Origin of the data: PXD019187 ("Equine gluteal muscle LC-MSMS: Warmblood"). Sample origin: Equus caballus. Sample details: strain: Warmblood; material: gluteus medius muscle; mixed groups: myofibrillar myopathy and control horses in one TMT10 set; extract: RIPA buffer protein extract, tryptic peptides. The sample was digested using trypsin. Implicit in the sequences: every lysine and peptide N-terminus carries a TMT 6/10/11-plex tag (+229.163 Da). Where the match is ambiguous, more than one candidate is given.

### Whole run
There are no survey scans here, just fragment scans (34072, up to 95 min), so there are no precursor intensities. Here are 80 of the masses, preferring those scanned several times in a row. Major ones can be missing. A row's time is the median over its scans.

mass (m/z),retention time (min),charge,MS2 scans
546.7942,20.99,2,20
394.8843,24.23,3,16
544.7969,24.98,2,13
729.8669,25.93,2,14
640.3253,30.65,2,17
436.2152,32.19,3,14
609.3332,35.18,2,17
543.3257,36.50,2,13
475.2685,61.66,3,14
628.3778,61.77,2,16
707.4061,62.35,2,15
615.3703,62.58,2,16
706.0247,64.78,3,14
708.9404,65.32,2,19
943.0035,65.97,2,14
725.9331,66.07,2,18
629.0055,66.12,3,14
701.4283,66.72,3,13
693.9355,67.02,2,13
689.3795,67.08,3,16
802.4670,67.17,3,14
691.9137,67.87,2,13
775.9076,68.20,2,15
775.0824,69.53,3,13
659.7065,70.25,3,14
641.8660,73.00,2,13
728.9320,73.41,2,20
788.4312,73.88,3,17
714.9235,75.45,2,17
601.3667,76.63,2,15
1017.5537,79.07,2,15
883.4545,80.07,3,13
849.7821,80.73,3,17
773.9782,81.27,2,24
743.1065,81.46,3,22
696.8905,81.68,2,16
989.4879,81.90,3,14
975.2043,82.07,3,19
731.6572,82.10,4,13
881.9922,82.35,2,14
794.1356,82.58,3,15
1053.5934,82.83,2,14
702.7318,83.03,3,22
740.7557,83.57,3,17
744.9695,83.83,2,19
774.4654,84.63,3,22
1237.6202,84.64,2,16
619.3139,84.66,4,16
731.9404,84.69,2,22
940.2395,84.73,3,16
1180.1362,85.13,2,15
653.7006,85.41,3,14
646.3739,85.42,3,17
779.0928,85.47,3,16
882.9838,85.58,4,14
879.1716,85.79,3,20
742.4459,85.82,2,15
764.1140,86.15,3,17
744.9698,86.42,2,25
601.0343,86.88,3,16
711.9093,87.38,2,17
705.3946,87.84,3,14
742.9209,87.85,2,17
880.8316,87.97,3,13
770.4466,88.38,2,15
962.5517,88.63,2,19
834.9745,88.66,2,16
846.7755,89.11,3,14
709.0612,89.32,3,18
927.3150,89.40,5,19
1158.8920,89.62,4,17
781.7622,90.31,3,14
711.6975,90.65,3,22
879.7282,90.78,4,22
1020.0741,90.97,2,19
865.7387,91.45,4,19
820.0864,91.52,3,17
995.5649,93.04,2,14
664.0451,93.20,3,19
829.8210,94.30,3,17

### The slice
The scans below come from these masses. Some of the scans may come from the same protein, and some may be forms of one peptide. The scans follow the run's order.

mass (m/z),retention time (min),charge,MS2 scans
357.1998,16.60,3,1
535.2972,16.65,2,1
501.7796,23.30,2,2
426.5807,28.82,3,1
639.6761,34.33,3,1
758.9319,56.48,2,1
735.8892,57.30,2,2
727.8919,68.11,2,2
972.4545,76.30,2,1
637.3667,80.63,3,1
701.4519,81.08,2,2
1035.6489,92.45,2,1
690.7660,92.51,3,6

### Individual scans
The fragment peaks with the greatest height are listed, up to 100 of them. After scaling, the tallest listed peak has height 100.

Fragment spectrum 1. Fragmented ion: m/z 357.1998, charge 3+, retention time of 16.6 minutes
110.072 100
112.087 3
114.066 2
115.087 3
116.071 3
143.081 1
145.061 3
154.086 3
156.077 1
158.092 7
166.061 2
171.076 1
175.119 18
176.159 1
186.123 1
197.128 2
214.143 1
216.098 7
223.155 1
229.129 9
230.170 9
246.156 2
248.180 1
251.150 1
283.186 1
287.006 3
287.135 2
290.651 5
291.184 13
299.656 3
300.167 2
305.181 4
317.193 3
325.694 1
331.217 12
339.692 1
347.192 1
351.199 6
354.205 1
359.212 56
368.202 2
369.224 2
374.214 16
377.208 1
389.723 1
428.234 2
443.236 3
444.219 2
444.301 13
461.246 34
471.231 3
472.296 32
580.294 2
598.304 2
Explained peaks: {"175.12": "y1 +R", "246.16": "y2 +A", "317.19": "y3 +A", "374.21": "y4 +G", "461.25": "y5 +S", "598.30": "y6 +H", "299.66": "y6++", "359.21": "b1 +E", "472.30": "b2 +L", "305.18": "b3++ +H", "377.21": "b5++ +SG", "158.09": "y1-NH3", "229.13": "y2-NH3", "300.17": "y3-NH3", "443.24": "y5-H2O", "444.22": "y5-NH3", "580.29": "y6-H2O", "290.65": "y6-H2O++", "347.19": "y7-H2O++", "339.69": "b4-H2O++", "368.20": "b5-H2O++", "331.22": "a1", "444.30": "a2", "351.20": "parent-H2O+++", "115.09": "int AA-CO", "143.08": "int AA", "145.06": "int SG", "216.10": "int SGA", "223.16": "int LH-CO", "251.15": "int LH", "287.14": "int SGAA", "110.07": "immonium H", "112.09": "immonium R-NH3", "230.17": "cleaved tag"}
Likeliest peptide: ELHSGAAR
Reliability: confident
Other contenders: none
From: Titin (TTN, A0A9L0SSX3)

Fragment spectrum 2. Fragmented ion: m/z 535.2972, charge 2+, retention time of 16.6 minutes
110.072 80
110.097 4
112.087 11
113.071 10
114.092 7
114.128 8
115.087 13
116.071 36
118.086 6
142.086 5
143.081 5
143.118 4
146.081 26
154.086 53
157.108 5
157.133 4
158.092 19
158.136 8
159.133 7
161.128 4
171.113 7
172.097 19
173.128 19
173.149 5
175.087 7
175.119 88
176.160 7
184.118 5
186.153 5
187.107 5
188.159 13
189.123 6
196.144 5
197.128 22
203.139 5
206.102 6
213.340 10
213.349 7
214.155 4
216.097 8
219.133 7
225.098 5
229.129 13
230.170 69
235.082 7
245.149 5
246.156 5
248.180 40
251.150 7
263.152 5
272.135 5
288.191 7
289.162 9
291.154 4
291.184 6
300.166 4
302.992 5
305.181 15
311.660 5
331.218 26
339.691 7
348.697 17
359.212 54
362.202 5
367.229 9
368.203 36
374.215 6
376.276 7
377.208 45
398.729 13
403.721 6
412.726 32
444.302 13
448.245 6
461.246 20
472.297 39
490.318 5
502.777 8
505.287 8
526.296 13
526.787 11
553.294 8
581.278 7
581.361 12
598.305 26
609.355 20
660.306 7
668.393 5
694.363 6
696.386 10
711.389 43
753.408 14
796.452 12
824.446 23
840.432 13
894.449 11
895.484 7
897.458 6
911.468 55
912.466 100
The same neutral mass as scan 1, at another charge and at about the same time. The peaks in common include scan 1's b1, b2, b5++, y1, y2, y4, y5 and y6.
Explained peaks: {"175.12": "y1 +R", "246.16": "y2 +A", "374.22": "y4 +GA", "461.25": "y5 +S", "598.31": "y6 +H", "711.39": "y7 +L", "359.21": "b1 +E", "472.30": "b2 +L", "609.36": "b3 +H", "696.39": "b4 +S", "348.70": "b4++", "753.41": "b5 +G", "377.21": "b5++", "824.45": "b6 +A", "412.73": "b6++", "895.48": "b7 +A", "448.25": "b7++", "157.11": "y1-H2O", "158.09": "y1-NH3", "229.13": "y2-NH3", "300.17": "y3-NH3", "581.28": "y6-NH3", "694.36": "y7-NH3", "339.69": "b4-H2O++", "368.20": "b5-H2O++", "403.72": "b6-H2O++", "331.22": "a1", "444.30": "a2", "581.36": "a3", "668.39": "a4", "796.45": "a6", "526.30": "parent-H2O++", "526.79": "parent-NH3++", "115.09": "int AA-CO", "143.08": "int AA", "216.10": "int SGA", "225.10": "int HS", "251.15": "int LH", "110.07": "immonium H", "112.09": "immonium R-NH3", "230.17": "cleaved tag"}
Likeliest peptide: ELHSGAAR
Reliability: confident
Other contenders: none
From: Titin (TTN, A0A9L0SSX3)

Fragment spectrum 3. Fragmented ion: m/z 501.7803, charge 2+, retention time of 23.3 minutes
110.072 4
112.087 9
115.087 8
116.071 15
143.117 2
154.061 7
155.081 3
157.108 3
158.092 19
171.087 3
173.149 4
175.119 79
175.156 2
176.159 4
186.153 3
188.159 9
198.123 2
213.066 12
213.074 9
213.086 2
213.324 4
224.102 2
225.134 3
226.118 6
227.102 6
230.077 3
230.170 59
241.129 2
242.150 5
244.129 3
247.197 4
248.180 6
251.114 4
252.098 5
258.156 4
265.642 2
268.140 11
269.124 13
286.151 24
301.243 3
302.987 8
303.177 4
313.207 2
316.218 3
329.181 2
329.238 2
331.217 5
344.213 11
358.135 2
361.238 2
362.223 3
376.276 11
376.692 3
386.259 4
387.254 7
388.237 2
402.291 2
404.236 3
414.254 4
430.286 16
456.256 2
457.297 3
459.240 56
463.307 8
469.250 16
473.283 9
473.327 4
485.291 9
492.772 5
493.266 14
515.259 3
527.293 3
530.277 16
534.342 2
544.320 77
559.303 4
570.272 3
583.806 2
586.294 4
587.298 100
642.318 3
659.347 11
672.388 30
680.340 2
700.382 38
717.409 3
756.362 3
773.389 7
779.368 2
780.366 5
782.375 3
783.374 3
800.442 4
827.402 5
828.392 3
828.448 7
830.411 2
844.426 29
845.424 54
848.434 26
Explained peaks: {"175.12": "y1 +R", "303.18": "y2 +Q", "473.28": "y4 +GI", "544.32": "y5 +A", "659.35": "y6 +D", "344.21": "b1 +N", "459.24": "b2 +D", "530.28": "b3 +A", "587.30": "b4 +G", "700.38": "b5 +I", "828.45": "b6 +Q", "157.11": "y1-H2O", "158.09": "y1-NH3", "286.15": "y2-NH3", "456.26": "y4-NH3", "527.29": "y5-NH3", "642.32": "y6-NH3", "570.27": "b4-NH3", "316.22": "a1", "559.30": "a4", "672.39": "a5", "800.44": "a6", "492.77": "parent-H2O++", "493.27": "parent-NH3++", "242.15": "int IQ", "112.09": "immonium R-NH3", "230.17": "cleaved tag"}
Likeliest peptide: NDAGIQR
Reliability: confident
Other contenders: none
From: Titin (TTN, A0A9L0SSX3)

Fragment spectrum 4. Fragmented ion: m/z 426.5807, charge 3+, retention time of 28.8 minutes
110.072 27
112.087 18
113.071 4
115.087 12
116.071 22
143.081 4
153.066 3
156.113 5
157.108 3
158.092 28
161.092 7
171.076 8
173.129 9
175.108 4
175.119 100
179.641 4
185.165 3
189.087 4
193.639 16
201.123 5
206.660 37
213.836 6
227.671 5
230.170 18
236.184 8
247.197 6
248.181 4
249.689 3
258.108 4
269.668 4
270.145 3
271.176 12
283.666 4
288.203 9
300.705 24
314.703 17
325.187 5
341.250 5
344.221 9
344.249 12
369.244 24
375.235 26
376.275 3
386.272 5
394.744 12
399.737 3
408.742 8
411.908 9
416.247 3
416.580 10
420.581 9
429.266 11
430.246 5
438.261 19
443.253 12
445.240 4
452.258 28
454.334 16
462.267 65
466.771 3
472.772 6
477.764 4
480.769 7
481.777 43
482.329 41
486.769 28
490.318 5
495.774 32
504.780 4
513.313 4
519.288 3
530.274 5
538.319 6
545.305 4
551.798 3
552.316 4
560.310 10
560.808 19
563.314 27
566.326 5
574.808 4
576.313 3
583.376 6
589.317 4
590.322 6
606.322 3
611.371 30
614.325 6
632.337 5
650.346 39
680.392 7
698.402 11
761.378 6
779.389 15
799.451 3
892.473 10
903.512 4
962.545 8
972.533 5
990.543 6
Explained peaks: {"175.12": "y1 +R", "288.20": "y2 +L", "375.24": "y3 +S", "462.27": "y4 +S", "563.31": "y5 +T", "650.35": "y6 +S", "779.39": "y7 +E", "892.47": "y8 +I", "386.27": "b1 +R", "193.64": "b1++", "314.70": "b3++ +IE", "408.74": "b5++ +ST", "903.51": "b6 +S", "452.26": "b6++", "990.54": "b7 +S", "495.77": "b7++", "552.32": "b8++ +L", "157.11": "y1-H2O", "158.09": "y1-NH3", "271.18": "y2-NH3", "445.24": "y4-NH3", "545.31": "y5-H2O", "632.34": "y6-H2O", "761.38": "y7-H2O", "482.33": "b2-NH3", "611.37": "b3-NH3", "698.40": "b4-NH3", "799.45": "b5-NH3", "399.74": "b5-H2O++", "443.25": "b6-H2O++", "972.53": "b7-H2O", "486.77": "b7-H2O++", "962.55": "a7", "420.58": "parent-H2O+++", "161.09": "int ST-CO", "171.08": "int ST-H2O", "173.13": "int SL-CO", "189.09": "int ST", "201.12": "int SL", "112.09": "immonium R-NH3", "230.17": "cleaved tag"}
Likeliest peptide: RIESTSSLR
Reliability: confident
Other contenders: none
From: Titin (TTN, A0A9L0SSX3)

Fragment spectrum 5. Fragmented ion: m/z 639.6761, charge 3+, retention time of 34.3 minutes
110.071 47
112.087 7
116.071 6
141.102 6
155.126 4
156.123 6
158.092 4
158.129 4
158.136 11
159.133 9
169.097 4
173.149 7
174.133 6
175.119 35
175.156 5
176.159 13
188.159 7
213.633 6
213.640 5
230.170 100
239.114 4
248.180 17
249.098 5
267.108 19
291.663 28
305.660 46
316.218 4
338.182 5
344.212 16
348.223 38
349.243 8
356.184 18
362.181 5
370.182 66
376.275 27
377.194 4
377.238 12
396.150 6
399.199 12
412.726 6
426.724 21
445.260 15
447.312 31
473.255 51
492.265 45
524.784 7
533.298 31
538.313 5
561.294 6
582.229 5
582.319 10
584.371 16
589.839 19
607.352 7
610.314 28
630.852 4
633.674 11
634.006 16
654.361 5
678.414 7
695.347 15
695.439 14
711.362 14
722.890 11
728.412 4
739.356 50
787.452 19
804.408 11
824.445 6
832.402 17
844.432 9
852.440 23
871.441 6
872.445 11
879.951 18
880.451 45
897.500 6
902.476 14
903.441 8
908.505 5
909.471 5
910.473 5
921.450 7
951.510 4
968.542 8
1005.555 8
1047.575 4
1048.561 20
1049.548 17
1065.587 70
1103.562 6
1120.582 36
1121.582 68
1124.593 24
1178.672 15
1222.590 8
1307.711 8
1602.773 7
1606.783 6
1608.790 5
Explained peaks: {"175.12": "y1 +R", "338.18": "y2 +Y", "695.44": "y3 +K", "348.22": "y3++", "897.50": "y5 +SD", "968.54": "y6 +A", "1065.59": "y7 +P", "533.30": "y7++", "1178.67": "y8 +L", "589.84": "y8++", "1307.71": "y9 +E", "654.36": "y9++", "722.89": "y10++ +H", "344.21": "b1 +N", "473.26": "b2 +E", "610.31": "b3 +H", "305.66": "b3++", "739.36": "b4 +E", "370.18": "b4++", "852.44": "b5 +L", "426.72": "b5++", "1222.59": "b9", "158.09": "y1-NH3", "678.41": "y3-NH3", "951.51": "y6-NH3", "1047.58": "y7-H2O", "1048.56": "y7-NH3", "524.78": "y7-NH3++", "316.22": "a1", "445.26": "a2", "582.32": "a3", "711.36": "a4", "824.45": "a5", "633.67": "parent-H2O+++", "634.01": "parent-NH3+++", "141.10": "int PA-CO", "169.10": "int PA", "239.11": "int EH-CO", "249.10": "int EH-H2O", "267.11": "int EH", "396.15": "int EHE", "728.41": "int PASDK", "110.07": "immonium H", "112.09": "immonium R-NH3", "230.17": "cleaved tag"}
Likeliest peptide: NEHELPASDKYR
Reliability: confident
Other contenders: none
From: Titin (TTN, A0A9L0SSX3)

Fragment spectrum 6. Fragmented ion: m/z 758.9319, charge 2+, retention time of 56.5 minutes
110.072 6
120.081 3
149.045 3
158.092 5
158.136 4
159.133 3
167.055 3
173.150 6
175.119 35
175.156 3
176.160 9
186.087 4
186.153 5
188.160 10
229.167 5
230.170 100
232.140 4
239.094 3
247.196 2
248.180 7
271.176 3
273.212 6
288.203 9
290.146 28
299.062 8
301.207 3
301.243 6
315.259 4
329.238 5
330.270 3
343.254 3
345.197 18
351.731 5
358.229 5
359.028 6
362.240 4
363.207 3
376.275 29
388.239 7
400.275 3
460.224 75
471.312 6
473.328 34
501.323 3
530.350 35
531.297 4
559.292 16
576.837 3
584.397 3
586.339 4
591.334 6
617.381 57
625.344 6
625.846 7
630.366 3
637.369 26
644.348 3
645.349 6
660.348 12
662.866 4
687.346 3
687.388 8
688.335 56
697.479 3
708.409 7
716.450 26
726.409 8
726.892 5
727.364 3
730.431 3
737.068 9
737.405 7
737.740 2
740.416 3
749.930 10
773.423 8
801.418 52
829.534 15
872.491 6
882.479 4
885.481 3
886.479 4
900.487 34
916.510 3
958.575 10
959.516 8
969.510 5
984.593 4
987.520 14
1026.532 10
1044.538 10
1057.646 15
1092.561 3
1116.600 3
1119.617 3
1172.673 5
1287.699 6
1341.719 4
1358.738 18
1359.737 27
Explained peaks: {"376.28": "y1 +K", "473.33": "y2 +P", "530.35": "y3 +G", "617.38": "y4 +S", "716.45": "y5 +V", "829.53": "y6 +L", "958.58": "y7 +E", "1057.65": "y8 +V", "1172.67": "y9 +D", "345.20": "b1 +D", "460.22": "b2 +D", "559.29": "b3 +V", "688.34": "b4 +E", "801.42": "b5 +L", "900.49": "b6 +V", "987.52": "b7 +S", "1044.54": "b8 +G", "882.48": "b6-H2O", "969.51": "b7-H2O", "1026.53": "b8-H2O", "531.30": "a3", "773.42": "a5", "872.49": "a6", "749.93": "parent-H2O++", "230.17": "cleaved tag"}
Likeliest peptide: DDVELVSGPK
Reliability: confident
Other contenders: none
From: Titin (TTN, A0A9L0SSX3)

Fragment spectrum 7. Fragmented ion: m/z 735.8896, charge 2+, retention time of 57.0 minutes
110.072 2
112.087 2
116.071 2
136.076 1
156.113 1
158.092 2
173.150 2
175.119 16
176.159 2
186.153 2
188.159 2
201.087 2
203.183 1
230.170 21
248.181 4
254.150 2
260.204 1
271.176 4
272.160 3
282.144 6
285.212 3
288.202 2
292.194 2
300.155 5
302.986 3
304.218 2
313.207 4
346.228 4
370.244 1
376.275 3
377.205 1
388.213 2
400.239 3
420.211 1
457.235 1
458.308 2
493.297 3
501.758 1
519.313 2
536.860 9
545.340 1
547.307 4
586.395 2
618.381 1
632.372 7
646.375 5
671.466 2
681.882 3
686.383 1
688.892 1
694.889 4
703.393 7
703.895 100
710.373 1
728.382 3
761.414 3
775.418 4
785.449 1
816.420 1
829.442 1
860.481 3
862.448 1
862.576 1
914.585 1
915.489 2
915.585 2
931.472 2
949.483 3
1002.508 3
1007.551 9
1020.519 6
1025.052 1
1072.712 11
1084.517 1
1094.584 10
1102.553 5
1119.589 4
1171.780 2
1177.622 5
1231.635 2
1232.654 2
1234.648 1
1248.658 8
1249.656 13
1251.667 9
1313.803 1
Explained peaks: {"175.12": "y1 +R", "288.20": "y2 +L", "458.31": "y4 +AV", "545.34": "y5 +S", "632.37": "y6 +S", "761.41": "y7 +E", "860.48": "y8 +V", "1007.55": "y9 +F", "1094.58": "y10 +S", "377.21": "b1 +M[+15.9949]", "710.37": "b4 +SFV", "1084.52": "b8", "158.09": "y1-NH3", "271.18": "y2-NH3", "370.24": "y3-NH3", "400.24": "b2-CH4SO", "547.31": "b3-CH4SO", "646.38": "b4-CH4SO", "775.42": "b5-CH4SO", "862.45": "b6-CH4SO", "949.48": "b7-CH4SO", "1020.52": "b8-CH4SO", "1119.59": "b9-CH4SO", "703.90": "parent-CH4SO++", "112.09": "immonium R-NH3", "230.17": "cleaved tag"}
Likeliest peptide: M[+15.9949]SFVESSAVLR
Reliability: confident
Other contenders: none
From: Titin (TTN, A0A9L0SSX3)

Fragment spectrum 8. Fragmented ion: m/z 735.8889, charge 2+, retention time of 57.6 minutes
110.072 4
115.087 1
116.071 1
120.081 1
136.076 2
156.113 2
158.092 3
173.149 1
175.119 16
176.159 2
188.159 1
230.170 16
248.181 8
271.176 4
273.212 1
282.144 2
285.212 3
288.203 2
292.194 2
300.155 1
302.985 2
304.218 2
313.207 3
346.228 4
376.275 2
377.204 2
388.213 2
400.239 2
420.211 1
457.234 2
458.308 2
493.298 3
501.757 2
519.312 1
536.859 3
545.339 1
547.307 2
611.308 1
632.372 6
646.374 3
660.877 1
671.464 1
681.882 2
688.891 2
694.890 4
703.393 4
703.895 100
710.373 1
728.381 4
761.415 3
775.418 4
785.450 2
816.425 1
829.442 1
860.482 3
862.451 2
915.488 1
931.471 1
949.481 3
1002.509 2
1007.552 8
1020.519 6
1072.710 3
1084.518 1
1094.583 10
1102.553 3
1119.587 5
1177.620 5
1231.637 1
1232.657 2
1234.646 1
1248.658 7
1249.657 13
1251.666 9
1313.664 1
Same precursor as scan 7. Recurring here: that scan's y2, y4, y5, y6, y7, y8, y9 and y10.
Explained peaks: {"175.12": "y1 +R", "288.20": "y2 +L", "458.31": "y4 +AV", "545.34": "y5 +S", "632.37": "y6 +S", "761.42": "y7 +E", "860.48": "y8 +V", "1007.55": "y9 +F", "1094.58": "y10 +S", "377.20": "b1 +M[+15.9949]", "611.31": "b3 +SF", "710.37": "b4 +V", "1084.52": "b8", "158.09": "y1-NH3", "271.18": "y2-NH3", "400.24": "b2-CH4SO", "547.31": "b3-CH4SO", "646.37": "b4-CH4SO", "775.42": "b5-CH4SO", "862.45": "b6-CH4SO", "949.48": "b7-CH4SO", "1020.52": "b8-CH4SO", "1119.59": "b9-CH4SO", "703.90": "parent-CH4SO++", "120.08": "immonium F", "230.17": "cleaved tag"}
Likeliest peptide: M[+15.9949]SFVESSAVLR
Reliability: confident
Other contenders: none
From: Titin (TTN, A0A9L0SSX3)

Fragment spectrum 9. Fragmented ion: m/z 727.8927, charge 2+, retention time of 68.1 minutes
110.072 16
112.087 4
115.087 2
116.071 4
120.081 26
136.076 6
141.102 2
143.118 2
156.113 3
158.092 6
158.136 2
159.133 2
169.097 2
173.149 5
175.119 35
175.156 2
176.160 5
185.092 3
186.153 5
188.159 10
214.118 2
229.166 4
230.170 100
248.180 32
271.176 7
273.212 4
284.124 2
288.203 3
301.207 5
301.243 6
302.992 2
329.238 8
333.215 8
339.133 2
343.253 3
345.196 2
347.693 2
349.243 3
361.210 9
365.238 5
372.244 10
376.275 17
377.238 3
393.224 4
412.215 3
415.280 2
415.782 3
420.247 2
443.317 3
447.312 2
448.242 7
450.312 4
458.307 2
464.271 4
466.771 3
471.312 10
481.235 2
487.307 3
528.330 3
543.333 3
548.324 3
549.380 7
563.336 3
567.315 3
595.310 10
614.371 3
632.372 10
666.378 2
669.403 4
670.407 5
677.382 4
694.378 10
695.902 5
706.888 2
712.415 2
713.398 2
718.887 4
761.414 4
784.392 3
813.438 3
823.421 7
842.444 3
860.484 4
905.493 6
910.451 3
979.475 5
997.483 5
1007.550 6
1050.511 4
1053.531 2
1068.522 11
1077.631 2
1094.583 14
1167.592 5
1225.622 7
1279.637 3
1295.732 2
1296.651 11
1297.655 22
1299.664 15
Against scan 8, the neutral mass is about 15.99 Da lighter. The peaks in common include scan 8's y1, y2, y4, y6, y7, y8, y9 and y10. Shifted by that mass: scan 8's b1 to 361.21, b3 to 595.31, b4 to 694.38, b8 to 1068.52.
Explained peaks: {"175.12": "y1 +R", "288.20": "y2 +L", "458.31": "y4 +AV", "632.37": "y6 +SS", "761.41": "y7 +E", "860.48": "y8 +V", "1007.55": "y9 +F", "1094.58": "y10 +S", "361.21": "b1 +M", "448.24": "b2 +S", "595.31": "b3 +F", "694.38": "b4 +V", "823.42": "b5 +E", "910.45": "b6 +S", "997.48": "b7 +S", "1068.52": "b8 +A", "1167.59": "b9 +V", "158.09": "y1-NH3", "271.18": "y2-NH3", "979.48": "b7-H2O", "1050.51": "b8-H2O", "333.22": "a1", "420.25": "a2", "567.32": "a3", "718.89": "parent-H2O++", "112.09": "immonium R-NH3", "120.08": "immonium F", "230.17": "cleaved tag"}
Likeliest peptide: MSFVESSAVLR
Reliability: confident
Other contenders: none
From: Titin (TTN, A0A9L0SSX3)

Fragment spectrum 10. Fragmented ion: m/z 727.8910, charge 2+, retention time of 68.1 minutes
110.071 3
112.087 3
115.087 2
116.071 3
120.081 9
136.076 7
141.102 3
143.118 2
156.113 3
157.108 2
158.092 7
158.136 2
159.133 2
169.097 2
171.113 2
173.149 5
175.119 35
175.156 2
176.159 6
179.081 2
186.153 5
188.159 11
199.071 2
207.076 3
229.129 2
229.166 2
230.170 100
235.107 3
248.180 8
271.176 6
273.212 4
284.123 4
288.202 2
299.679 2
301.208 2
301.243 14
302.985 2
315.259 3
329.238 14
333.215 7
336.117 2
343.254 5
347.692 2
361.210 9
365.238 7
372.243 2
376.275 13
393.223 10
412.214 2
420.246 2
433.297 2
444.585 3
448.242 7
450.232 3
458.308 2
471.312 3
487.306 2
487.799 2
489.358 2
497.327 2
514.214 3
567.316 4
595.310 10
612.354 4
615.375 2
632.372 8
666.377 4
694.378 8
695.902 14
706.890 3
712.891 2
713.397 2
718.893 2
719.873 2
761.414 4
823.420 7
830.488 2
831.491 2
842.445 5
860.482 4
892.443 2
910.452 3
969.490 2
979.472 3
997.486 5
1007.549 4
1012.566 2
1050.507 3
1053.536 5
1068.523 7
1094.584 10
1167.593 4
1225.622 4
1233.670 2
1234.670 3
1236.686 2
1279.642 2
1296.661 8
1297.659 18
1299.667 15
Same precursor as scan 9 and at about the same time. Shared peaks include scan 9's y1, y2, y4, y6, y7, y8, y9 and y10.
Explained peaks: {"175.12": "y1 +R", "288.20": "y2 +L", "458.31": "y4 +AV", "632.37": "y6 +SS", "761.41": "y7 +E", "860.48": "y8 +V", "1007.55": "y9 +F", "1094.58": "y10 +S", "361.21": "b1 +M", "448.24": "b2 +S", "595.31": "b3 +F", "694.38": "b4 +V", "823.42": "b5 +E", "910.45": "b6 +S", "997.49": "b7 +S", "1068.52": "b8 +A", "1167.59": "b9 +V", "157.11": "y1-H2O", "158.09": "y1-NH3", "271.18": "y2-NH3", "892.44": "b6-H2O", "979.47": "b7-H2O", "1050.51": "b8-H2O", "333.22": "a1", "420.25": "a2", "567.32": "a3", "969.49": "a7", "718.89": "parent-H2O++", "112.09": "immonium R-NH3", "120.08": "immonium F", "230.17": "cleaved tag"}
Likeliest peptide: MSFVESSAVLR
Reliability: confident
Other contenders: none
From: Titin (TTN, A0A9L0SSX3)

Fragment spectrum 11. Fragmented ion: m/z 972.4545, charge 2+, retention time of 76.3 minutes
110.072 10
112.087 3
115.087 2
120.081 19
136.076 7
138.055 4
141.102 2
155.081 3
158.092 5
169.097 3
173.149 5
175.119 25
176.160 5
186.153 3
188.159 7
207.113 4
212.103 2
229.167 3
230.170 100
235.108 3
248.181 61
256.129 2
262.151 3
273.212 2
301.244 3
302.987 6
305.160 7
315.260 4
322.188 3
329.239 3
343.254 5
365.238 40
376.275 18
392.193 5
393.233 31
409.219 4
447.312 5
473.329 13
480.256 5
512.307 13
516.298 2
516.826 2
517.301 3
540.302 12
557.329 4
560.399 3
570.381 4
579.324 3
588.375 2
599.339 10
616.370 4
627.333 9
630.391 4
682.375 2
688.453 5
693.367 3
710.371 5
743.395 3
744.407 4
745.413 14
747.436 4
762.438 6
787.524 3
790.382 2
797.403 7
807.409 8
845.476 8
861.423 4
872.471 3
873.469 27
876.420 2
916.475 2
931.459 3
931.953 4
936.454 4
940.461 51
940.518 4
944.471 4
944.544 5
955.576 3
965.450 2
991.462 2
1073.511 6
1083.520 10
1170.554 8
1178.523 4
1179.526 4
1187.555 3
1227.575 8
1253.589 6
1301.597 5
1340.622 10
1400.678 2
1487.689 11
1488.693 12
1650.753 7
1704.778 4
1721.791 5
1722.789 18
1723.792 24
Explained peaks: {"175.12": "y1 +R", "322.19": "y2 +F", "409.22": "y3 +S", "480.26": "y4 +A", "579.32": "y5 +V", "693.37": "y6 +N", "807.41": "y7 +N", "936.45": "y8 +E", "1083.52": "y9 +F", "1170.55": "y10 +S", "393.23": "b1 +Y", "540.30": "b2 +F", "627.33": "b3 +S", "158.09": "y1-NH3", "305.16": "y2-NH3", "392.19": "y3-NH3", "790.38": "y7-NH3", "1253.59": "y11-CH4SO", "1340.62": "y12-CH4SO", "1487.69": "y13-CH4SO", "710.37": "b4-CH4SO", "797.40": "b5-CH4SO", "944.47": "b6-CH4SO", "1073.51": "b7-CH4SO", "1187.56": "b8-CH4SO", "1301.60": "b9-CH4SO", "365.24": "a1", "512.31": "a2", "599.34": "a3", "940.46": "parent-CH4SO++", "112.09": "immonium R-NH3", "120.08": "immonium F", "136.08": "immonium Y", "230.17": "cleaved tag", "1488.69": "y13-CH4SO isotope"}
Likeliest peptide: YFSM[+15.9949]SFENNVASFR
Reliability: confident
Other contenders: none
From: Titin (TTN, A0A9L0SSX3)

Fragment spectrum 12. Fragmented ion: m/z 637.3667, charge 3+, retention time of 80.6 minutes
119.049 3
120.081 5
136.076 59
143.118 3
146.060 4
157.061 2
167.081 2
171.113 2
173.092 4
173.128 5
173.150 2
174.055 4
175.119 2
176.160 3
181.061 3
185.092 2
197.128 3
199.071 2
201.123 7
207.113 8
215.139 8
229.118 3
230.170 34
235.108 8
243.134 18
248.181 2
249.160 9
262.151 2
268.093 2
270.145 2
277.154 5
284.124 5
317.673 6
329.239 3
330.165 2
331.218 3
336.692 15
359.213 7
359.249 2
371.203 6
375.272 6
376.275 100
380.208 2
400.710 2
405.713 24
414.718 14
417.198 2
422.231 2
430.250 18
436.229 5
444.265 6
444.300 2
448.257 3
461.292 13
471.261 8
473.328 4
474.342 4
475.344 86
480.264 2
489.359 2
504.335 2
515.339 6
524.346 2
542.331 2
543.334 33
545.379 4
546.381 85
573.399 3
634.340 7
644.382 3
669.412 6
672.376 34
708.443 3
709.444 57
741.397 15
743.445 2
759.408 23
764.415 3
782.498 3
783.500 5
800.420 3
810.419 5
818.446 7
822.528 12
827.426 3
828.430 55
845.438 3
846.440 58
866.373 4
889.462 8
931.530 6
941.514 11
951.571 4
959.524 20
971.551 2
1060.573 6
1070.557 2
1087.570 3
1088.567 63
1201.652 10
Explained peaks: {"376.28": "y1 +K", "475.34": "y2 +V", "546.38": "y3 +A", "709.44": "y4 +Y", "822.53": "y5 +L", "951.57": "y6 +E", "359.21": "b1 +E", "430.25": "b2 +A", "543.33": "b3 +L", "672.38": "b4 +E", "759.41": "b5 +S", "846.44": "b6 +S", "959.52": "b7 +L", "1088.57": "b8 +E", "1201.65": "b9 +L", "359.25": "y1-NH3", "741.40": "b5-H2O", "828.43": "b6-H2O", "941.51": "b7-H2O", "1070.56": "b8-H2O", "331.22": "a1", "515.34": "a3", "644.38": "a4", "818.45": "a6", "931.53": "a7", "1060.57": "a8", "143.12": "int AV-CO", "171.11": "int AV", "173.13": "int SL-CO", "201.12": "int SL", "207.11": "int YA-CO", "215.14": "int LE-CO", "235.11": "int YA", "243.13": "int LE", "249.16": "int LY-CO", "277.15": "int LY", "330.17": "int LES", "417.20": "int LESS", "136.08": "immonium Y", "230.17": "cleaved tag"}
Likeliest peptide: EALESSLELYAVK
Reliability: confident
Other contenders: none
From: Titin (TTN, A0A9L0SSX3)

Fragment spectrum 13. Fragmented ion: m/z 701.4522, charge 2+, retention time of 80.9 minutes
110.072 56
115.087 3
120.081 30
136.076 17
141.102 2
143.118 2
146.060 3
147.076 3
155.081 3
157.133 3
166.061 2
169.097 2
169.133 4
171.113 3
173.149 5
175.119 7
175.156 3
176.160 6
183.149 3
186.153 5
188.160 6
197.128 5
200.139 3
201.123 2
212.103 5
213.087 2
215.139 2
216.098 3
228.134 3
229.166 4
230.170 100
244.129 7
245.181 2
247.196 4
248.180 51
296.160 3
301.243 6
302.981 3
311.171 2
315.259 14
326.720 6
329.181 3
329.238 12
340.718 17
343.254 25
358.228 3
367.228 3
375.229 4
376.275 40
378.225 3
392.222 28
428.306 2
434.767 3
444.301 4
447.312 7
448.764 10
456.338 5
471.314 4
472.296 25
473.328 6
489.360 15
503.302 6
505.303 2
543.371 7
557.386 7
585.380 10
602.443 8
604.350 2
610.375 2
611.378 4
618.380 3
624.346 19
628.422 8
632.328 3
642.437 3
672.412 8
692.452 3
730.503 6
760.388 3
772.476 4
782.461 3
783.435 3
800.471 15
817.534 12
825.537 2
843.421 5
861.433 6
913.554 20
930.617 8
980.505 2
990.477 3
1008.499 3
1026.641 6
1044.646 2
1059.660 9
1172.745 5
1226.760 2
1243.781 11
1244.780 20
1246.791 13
Explained peaks: {"376.28": "y1 +K", "489.36": "y2 +L", "602.44": "y3 +L", "730.50": "y4 +Q", "817.53": "y5 +S", "930.62": "y6 +L", "1059.66": "y7 +E", "343.25": "b1 +L", "472.30": "b2 +E", "585.38": "b3 +L", "672.41": "b4 +S", "800.47": "b5 +Q", "913.55": "b6 +L", "1026.64": "b7 +L", "782.46": "b5-H2O", "315.26": "a1", "444.30": "a2", "557.39": "a3", "772.48": "a5", "692.45": "parent-H2O++", "311.17": "int LSQ-H2O", "329.18": "int LSQ", "230.17": "cleaved tag"}
Likeliest peptide: LELSQLLK
Reliability: confident
Other contenders: none
From: Titin (TTN, A0A9L0SSX3)

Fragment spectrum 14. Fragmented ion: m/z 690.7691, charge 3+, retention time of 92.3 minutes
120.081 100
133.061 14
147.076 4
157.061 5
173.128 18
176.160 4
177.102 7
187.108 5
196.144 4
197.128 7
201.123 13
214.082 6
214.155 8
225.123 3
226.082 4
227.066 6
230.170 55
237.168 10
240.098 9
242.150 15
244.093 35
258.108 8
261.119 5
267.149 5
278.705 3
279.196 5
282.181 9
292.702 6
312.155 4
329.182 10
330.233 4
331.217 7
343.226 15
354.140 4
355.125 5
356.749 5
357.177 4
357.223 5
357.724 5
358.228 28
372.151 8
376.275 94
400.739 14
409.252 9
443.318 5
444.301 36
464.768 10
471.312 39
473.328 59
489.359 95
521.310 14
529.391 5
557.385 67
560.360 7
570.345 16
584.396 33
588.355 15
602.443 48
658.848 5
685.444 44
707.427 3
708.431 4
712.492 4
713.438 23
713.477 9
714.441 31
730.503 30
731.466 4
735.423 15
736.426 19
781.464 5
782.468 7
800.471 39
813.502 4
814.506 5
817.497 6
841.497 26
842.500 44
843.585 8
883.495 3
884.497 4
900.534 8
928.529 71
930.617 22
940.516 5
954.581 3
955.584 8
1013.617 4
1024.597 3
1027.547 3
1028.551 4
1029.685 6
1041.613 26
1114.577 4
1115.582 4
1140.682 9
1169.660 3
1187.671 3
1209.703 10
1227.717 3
Explained peaks: {"376.28": "y1 +K", "489.36": "y2 +L", "602.44": "y3 +I", "730.50": "y4 +Q", "843.59": "y5 +L", "930.62": "y6 +S", "1029.69": "y7 +V", "331.22": "b1 +T", "444.30": "b2 +L", "557.39": "b3 +I", "685.44": "b4 +Q", "800.47": "b5 +D", "928.53": "b6 +Q", "1041.61": "b7 +L", "1140.68": "b8 +V", "1227.72": "b9 +S", "712.49": "y4-H2O", "713.48": "y4-NH3", "782.47": "b5-H2O", "1209.70": "b9-H2O", "529.39": "a3", "900.53": "a6", "1013.62": "a7", "173.13": "int SL-CO", "187.11": "int VS", "201.12": "int SL", "214.16": "int IQ-CO", "242.15": "int IQ", "244.09": "int QD", "329.18": "int SLQ", "357.18": "int IQD", "372.15": "int QDQ", "230.17": "cleaved tag"}
Likeliest peptide: TLIQDQLVSLQILK
Reliability: confident
Other contenders: none
From: Titin (TTN, A0A9L0SSX3)

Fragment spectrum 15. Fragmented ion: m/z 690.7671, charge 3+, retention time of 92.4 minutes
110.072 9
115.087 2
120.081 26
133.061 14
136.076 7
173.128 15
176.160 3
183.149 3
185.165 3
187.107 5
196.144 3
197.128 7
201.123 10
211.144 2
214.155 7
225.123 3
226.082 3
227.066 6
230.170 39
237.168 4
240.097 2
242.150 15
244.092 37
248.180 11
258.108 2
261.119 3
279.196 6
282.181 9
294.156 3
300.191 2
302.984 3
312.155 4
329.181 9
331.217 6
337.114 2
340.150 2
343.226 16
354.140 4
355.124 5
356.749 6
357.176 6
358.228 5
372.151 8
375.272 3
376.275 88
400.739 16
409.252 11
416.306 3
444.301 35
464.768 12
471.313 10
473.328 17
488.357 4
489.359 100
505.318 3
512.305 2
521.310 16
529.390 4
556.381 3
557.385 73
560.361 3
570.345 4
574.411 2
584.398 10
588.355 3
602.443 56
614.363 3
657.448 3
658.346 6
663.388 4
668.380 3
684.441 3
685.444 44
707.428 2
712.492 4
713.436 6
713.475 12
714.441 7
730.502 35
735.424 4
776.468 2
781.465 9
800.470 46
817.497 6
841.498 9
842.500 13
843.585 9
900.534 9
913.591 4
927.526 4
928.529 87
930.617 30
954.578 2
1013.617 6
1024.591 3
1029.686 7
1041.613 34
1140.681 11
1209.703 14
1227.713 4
The same precursor as scan 14 and at about the same time. Shared peaks include that scan's b9, y1, y2, y3, y4, y5, y6 and y7.
Explained peaks: {"376.28": "y1 +K", "489.36": "y2 +L", "602.44": "y3 +I", "730.50": "y4 +Q", "843.59": "y5 +L", "930.62": "y6 +S", "1029.69": "y7 +V", "331.22": "b1 +T", "444.30": "b2 +L", "557.39": "b3 +I", "685.44": "b4 +Q", "800.47": "b5 +D", "928.53": "b6 +Q", "1041.61": "b7 +L", "1140.68": "b8 +V", "1227.71": "b9 +S", "712.49": "y4-H2O", "713.48": "y4-NH3", "913.59": "y6-NH3", "1024.59": "b7-NH3", "1209.70": "b9-H2O", "416.31": "a2", "529.39": "a3", "657.45": "a4", "900.53": "a6", "1013.62": "a7", "173.13": "int SL-CO", "187.11": "int VS", "201.12": "int SL", "214.16": "int IQ-CO", "242.15": "int IQ", "244.09": "int QD", "282.18": "int LVS-H2O", "300.19": "int LVS", "329.18": "int SLQ", "357.18": "int IQD", "372.15": "int QDQ", "230.17": "cleaved tag"}
Likeliest peptide: TLIQDQLVSLQILK
Reliability: confident
Other contenders: none
From: Titin (TTN, A0A9L0SSX3)

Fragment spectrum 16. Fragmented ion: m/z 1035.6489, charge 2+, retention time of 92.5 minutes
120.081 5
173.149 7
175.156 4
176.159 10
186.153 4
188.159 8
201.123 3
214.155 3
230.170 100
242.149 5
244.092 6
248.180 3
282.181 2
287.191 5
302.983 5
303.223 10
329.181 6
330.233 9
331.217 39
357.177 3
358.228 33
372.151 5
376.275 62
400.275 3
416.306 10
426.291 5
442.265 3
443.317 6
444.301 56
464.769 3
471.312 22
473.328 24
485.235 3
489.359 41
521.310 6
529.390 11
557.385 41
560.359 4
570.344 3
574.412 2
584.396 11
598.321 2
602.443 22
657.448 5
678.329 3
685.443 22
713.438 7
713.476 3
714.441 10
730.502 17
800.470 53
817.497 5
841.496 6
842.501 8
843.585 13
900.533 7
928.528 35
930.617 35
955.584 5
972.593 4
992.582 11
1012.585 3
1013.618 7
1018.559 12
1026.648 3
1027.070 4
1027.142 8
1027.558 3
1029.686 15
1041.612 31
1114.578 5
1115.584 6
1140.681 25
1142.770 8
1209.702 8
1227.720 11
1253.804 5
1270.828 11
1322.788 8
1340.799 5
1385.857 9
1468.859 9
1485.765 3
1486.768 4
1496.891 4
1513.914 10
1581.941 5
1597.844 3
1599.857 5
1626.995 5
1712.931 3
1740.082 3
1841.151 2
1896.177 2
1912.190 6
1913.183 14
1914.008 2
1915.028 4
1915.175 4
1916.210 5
Same neutral mass as scan 14, in a different charge state and at about the same time. Recurring here: scan 14's b9, y1, y2, y3, y4, y5, y6 and y7.
Explained peaks: {"376.28": "y1 +K", "489.36": "y2 +L", "602.44": "y3 +I", "730.50": "y4 +Q", "843.59": "y5 +L", "930.62": "y6 +S", "1029.69": "y7 +V", "1142.77": "y8 +L", "1270.83": "y9 +Q", "1385.86": "y10 +D", "1513.91": "y11 +Q", "1627.00": "y12 +I", "1740.08": "y13 +L", "331.22": "b1 +T", "444.30": "b2 +L", "557.39": "b3 +I", "685.44": "b4 +Q", "800.47": "b5 +D", "928.53": "b6 +Q", "1041.61": "b7 +L", "1140.68": "b8 +V", "1227.72": "b9 +S", "1340.80": "b10 +L", "1468.86": "b11 +Q", "1581.94": "b12 +I", "713.48": "y4-NH3", "1253.80": "y9-NH3", "1496.89": "y11-NH3", "426.29": "b2-H2O", "1209.70": "b9-H2O", "1322.79": "b10-H2O", "303.22": "a1", "416.31": "a2", "529.39": "a3", "657.45": "a4", "900.53": "a6", "1013.62": "a7", "1026.65": "parent-H2O++", "1027.14": "parent-NH3++", "201.12": "int SL", "214.16": "int IQ-CO", "242.15": "int IQ", "244.09": "int QD", "329.18": "int SLQ", "357.18": "int IQD", "372.15": "int QDQ", "442.27": "int SLQI", "485.24": "int IQDQ", "230.17": "cleaved tag"}
Likeliest peptide: TLIQDQLVSLQILK
Reliability: confident
Other contenders: none
From: Titin (TTN, A0A9L0SSX3)

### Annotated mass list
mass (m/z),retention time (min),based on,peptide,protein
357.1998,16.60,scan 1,ELHSGAAR,TTN
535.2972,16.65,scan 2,ELHSGAAR,TTN
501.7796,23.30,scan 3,NDAGIQR,TTN
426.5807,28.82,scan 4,RIESTSSLR,TTN
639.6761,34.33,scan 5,NEHELPASDKYR,TTN
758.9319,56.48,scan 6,DDVELVSGPK,TTN
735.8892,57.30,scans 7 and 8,M[+15.9949]SFVESSAVLR,TTN
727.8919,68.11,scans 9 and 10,MSFVESSAVLR,TTN
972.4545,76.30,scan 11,YFSM[+15.9949]SFENNVASFR,TTN
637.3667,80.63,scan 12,EALESSLELYAVK,TTN
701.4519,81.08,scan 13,LELSQLLK,TTN
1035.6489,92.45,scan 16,TLIQDQLVSLQILK,TTN
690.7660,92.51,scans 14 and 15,TLIQDQLVSLQILK,TTN

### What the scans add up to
- Scans 1, 2, 3, 4, 5, 6, 7, 8, 9, 10, 11, 12, 13, 14, 15 and 16: 10 peptides of Titin (TTN, A0A9L0SSX3). These scans cover residues 4116-4128, 4164-4171, 4207-4217, 4300-4313, 4350-4358, 4421-4427, 4666-4673, 5045-5058, 5225-5234 and 5319-5330 of its 33401 residues.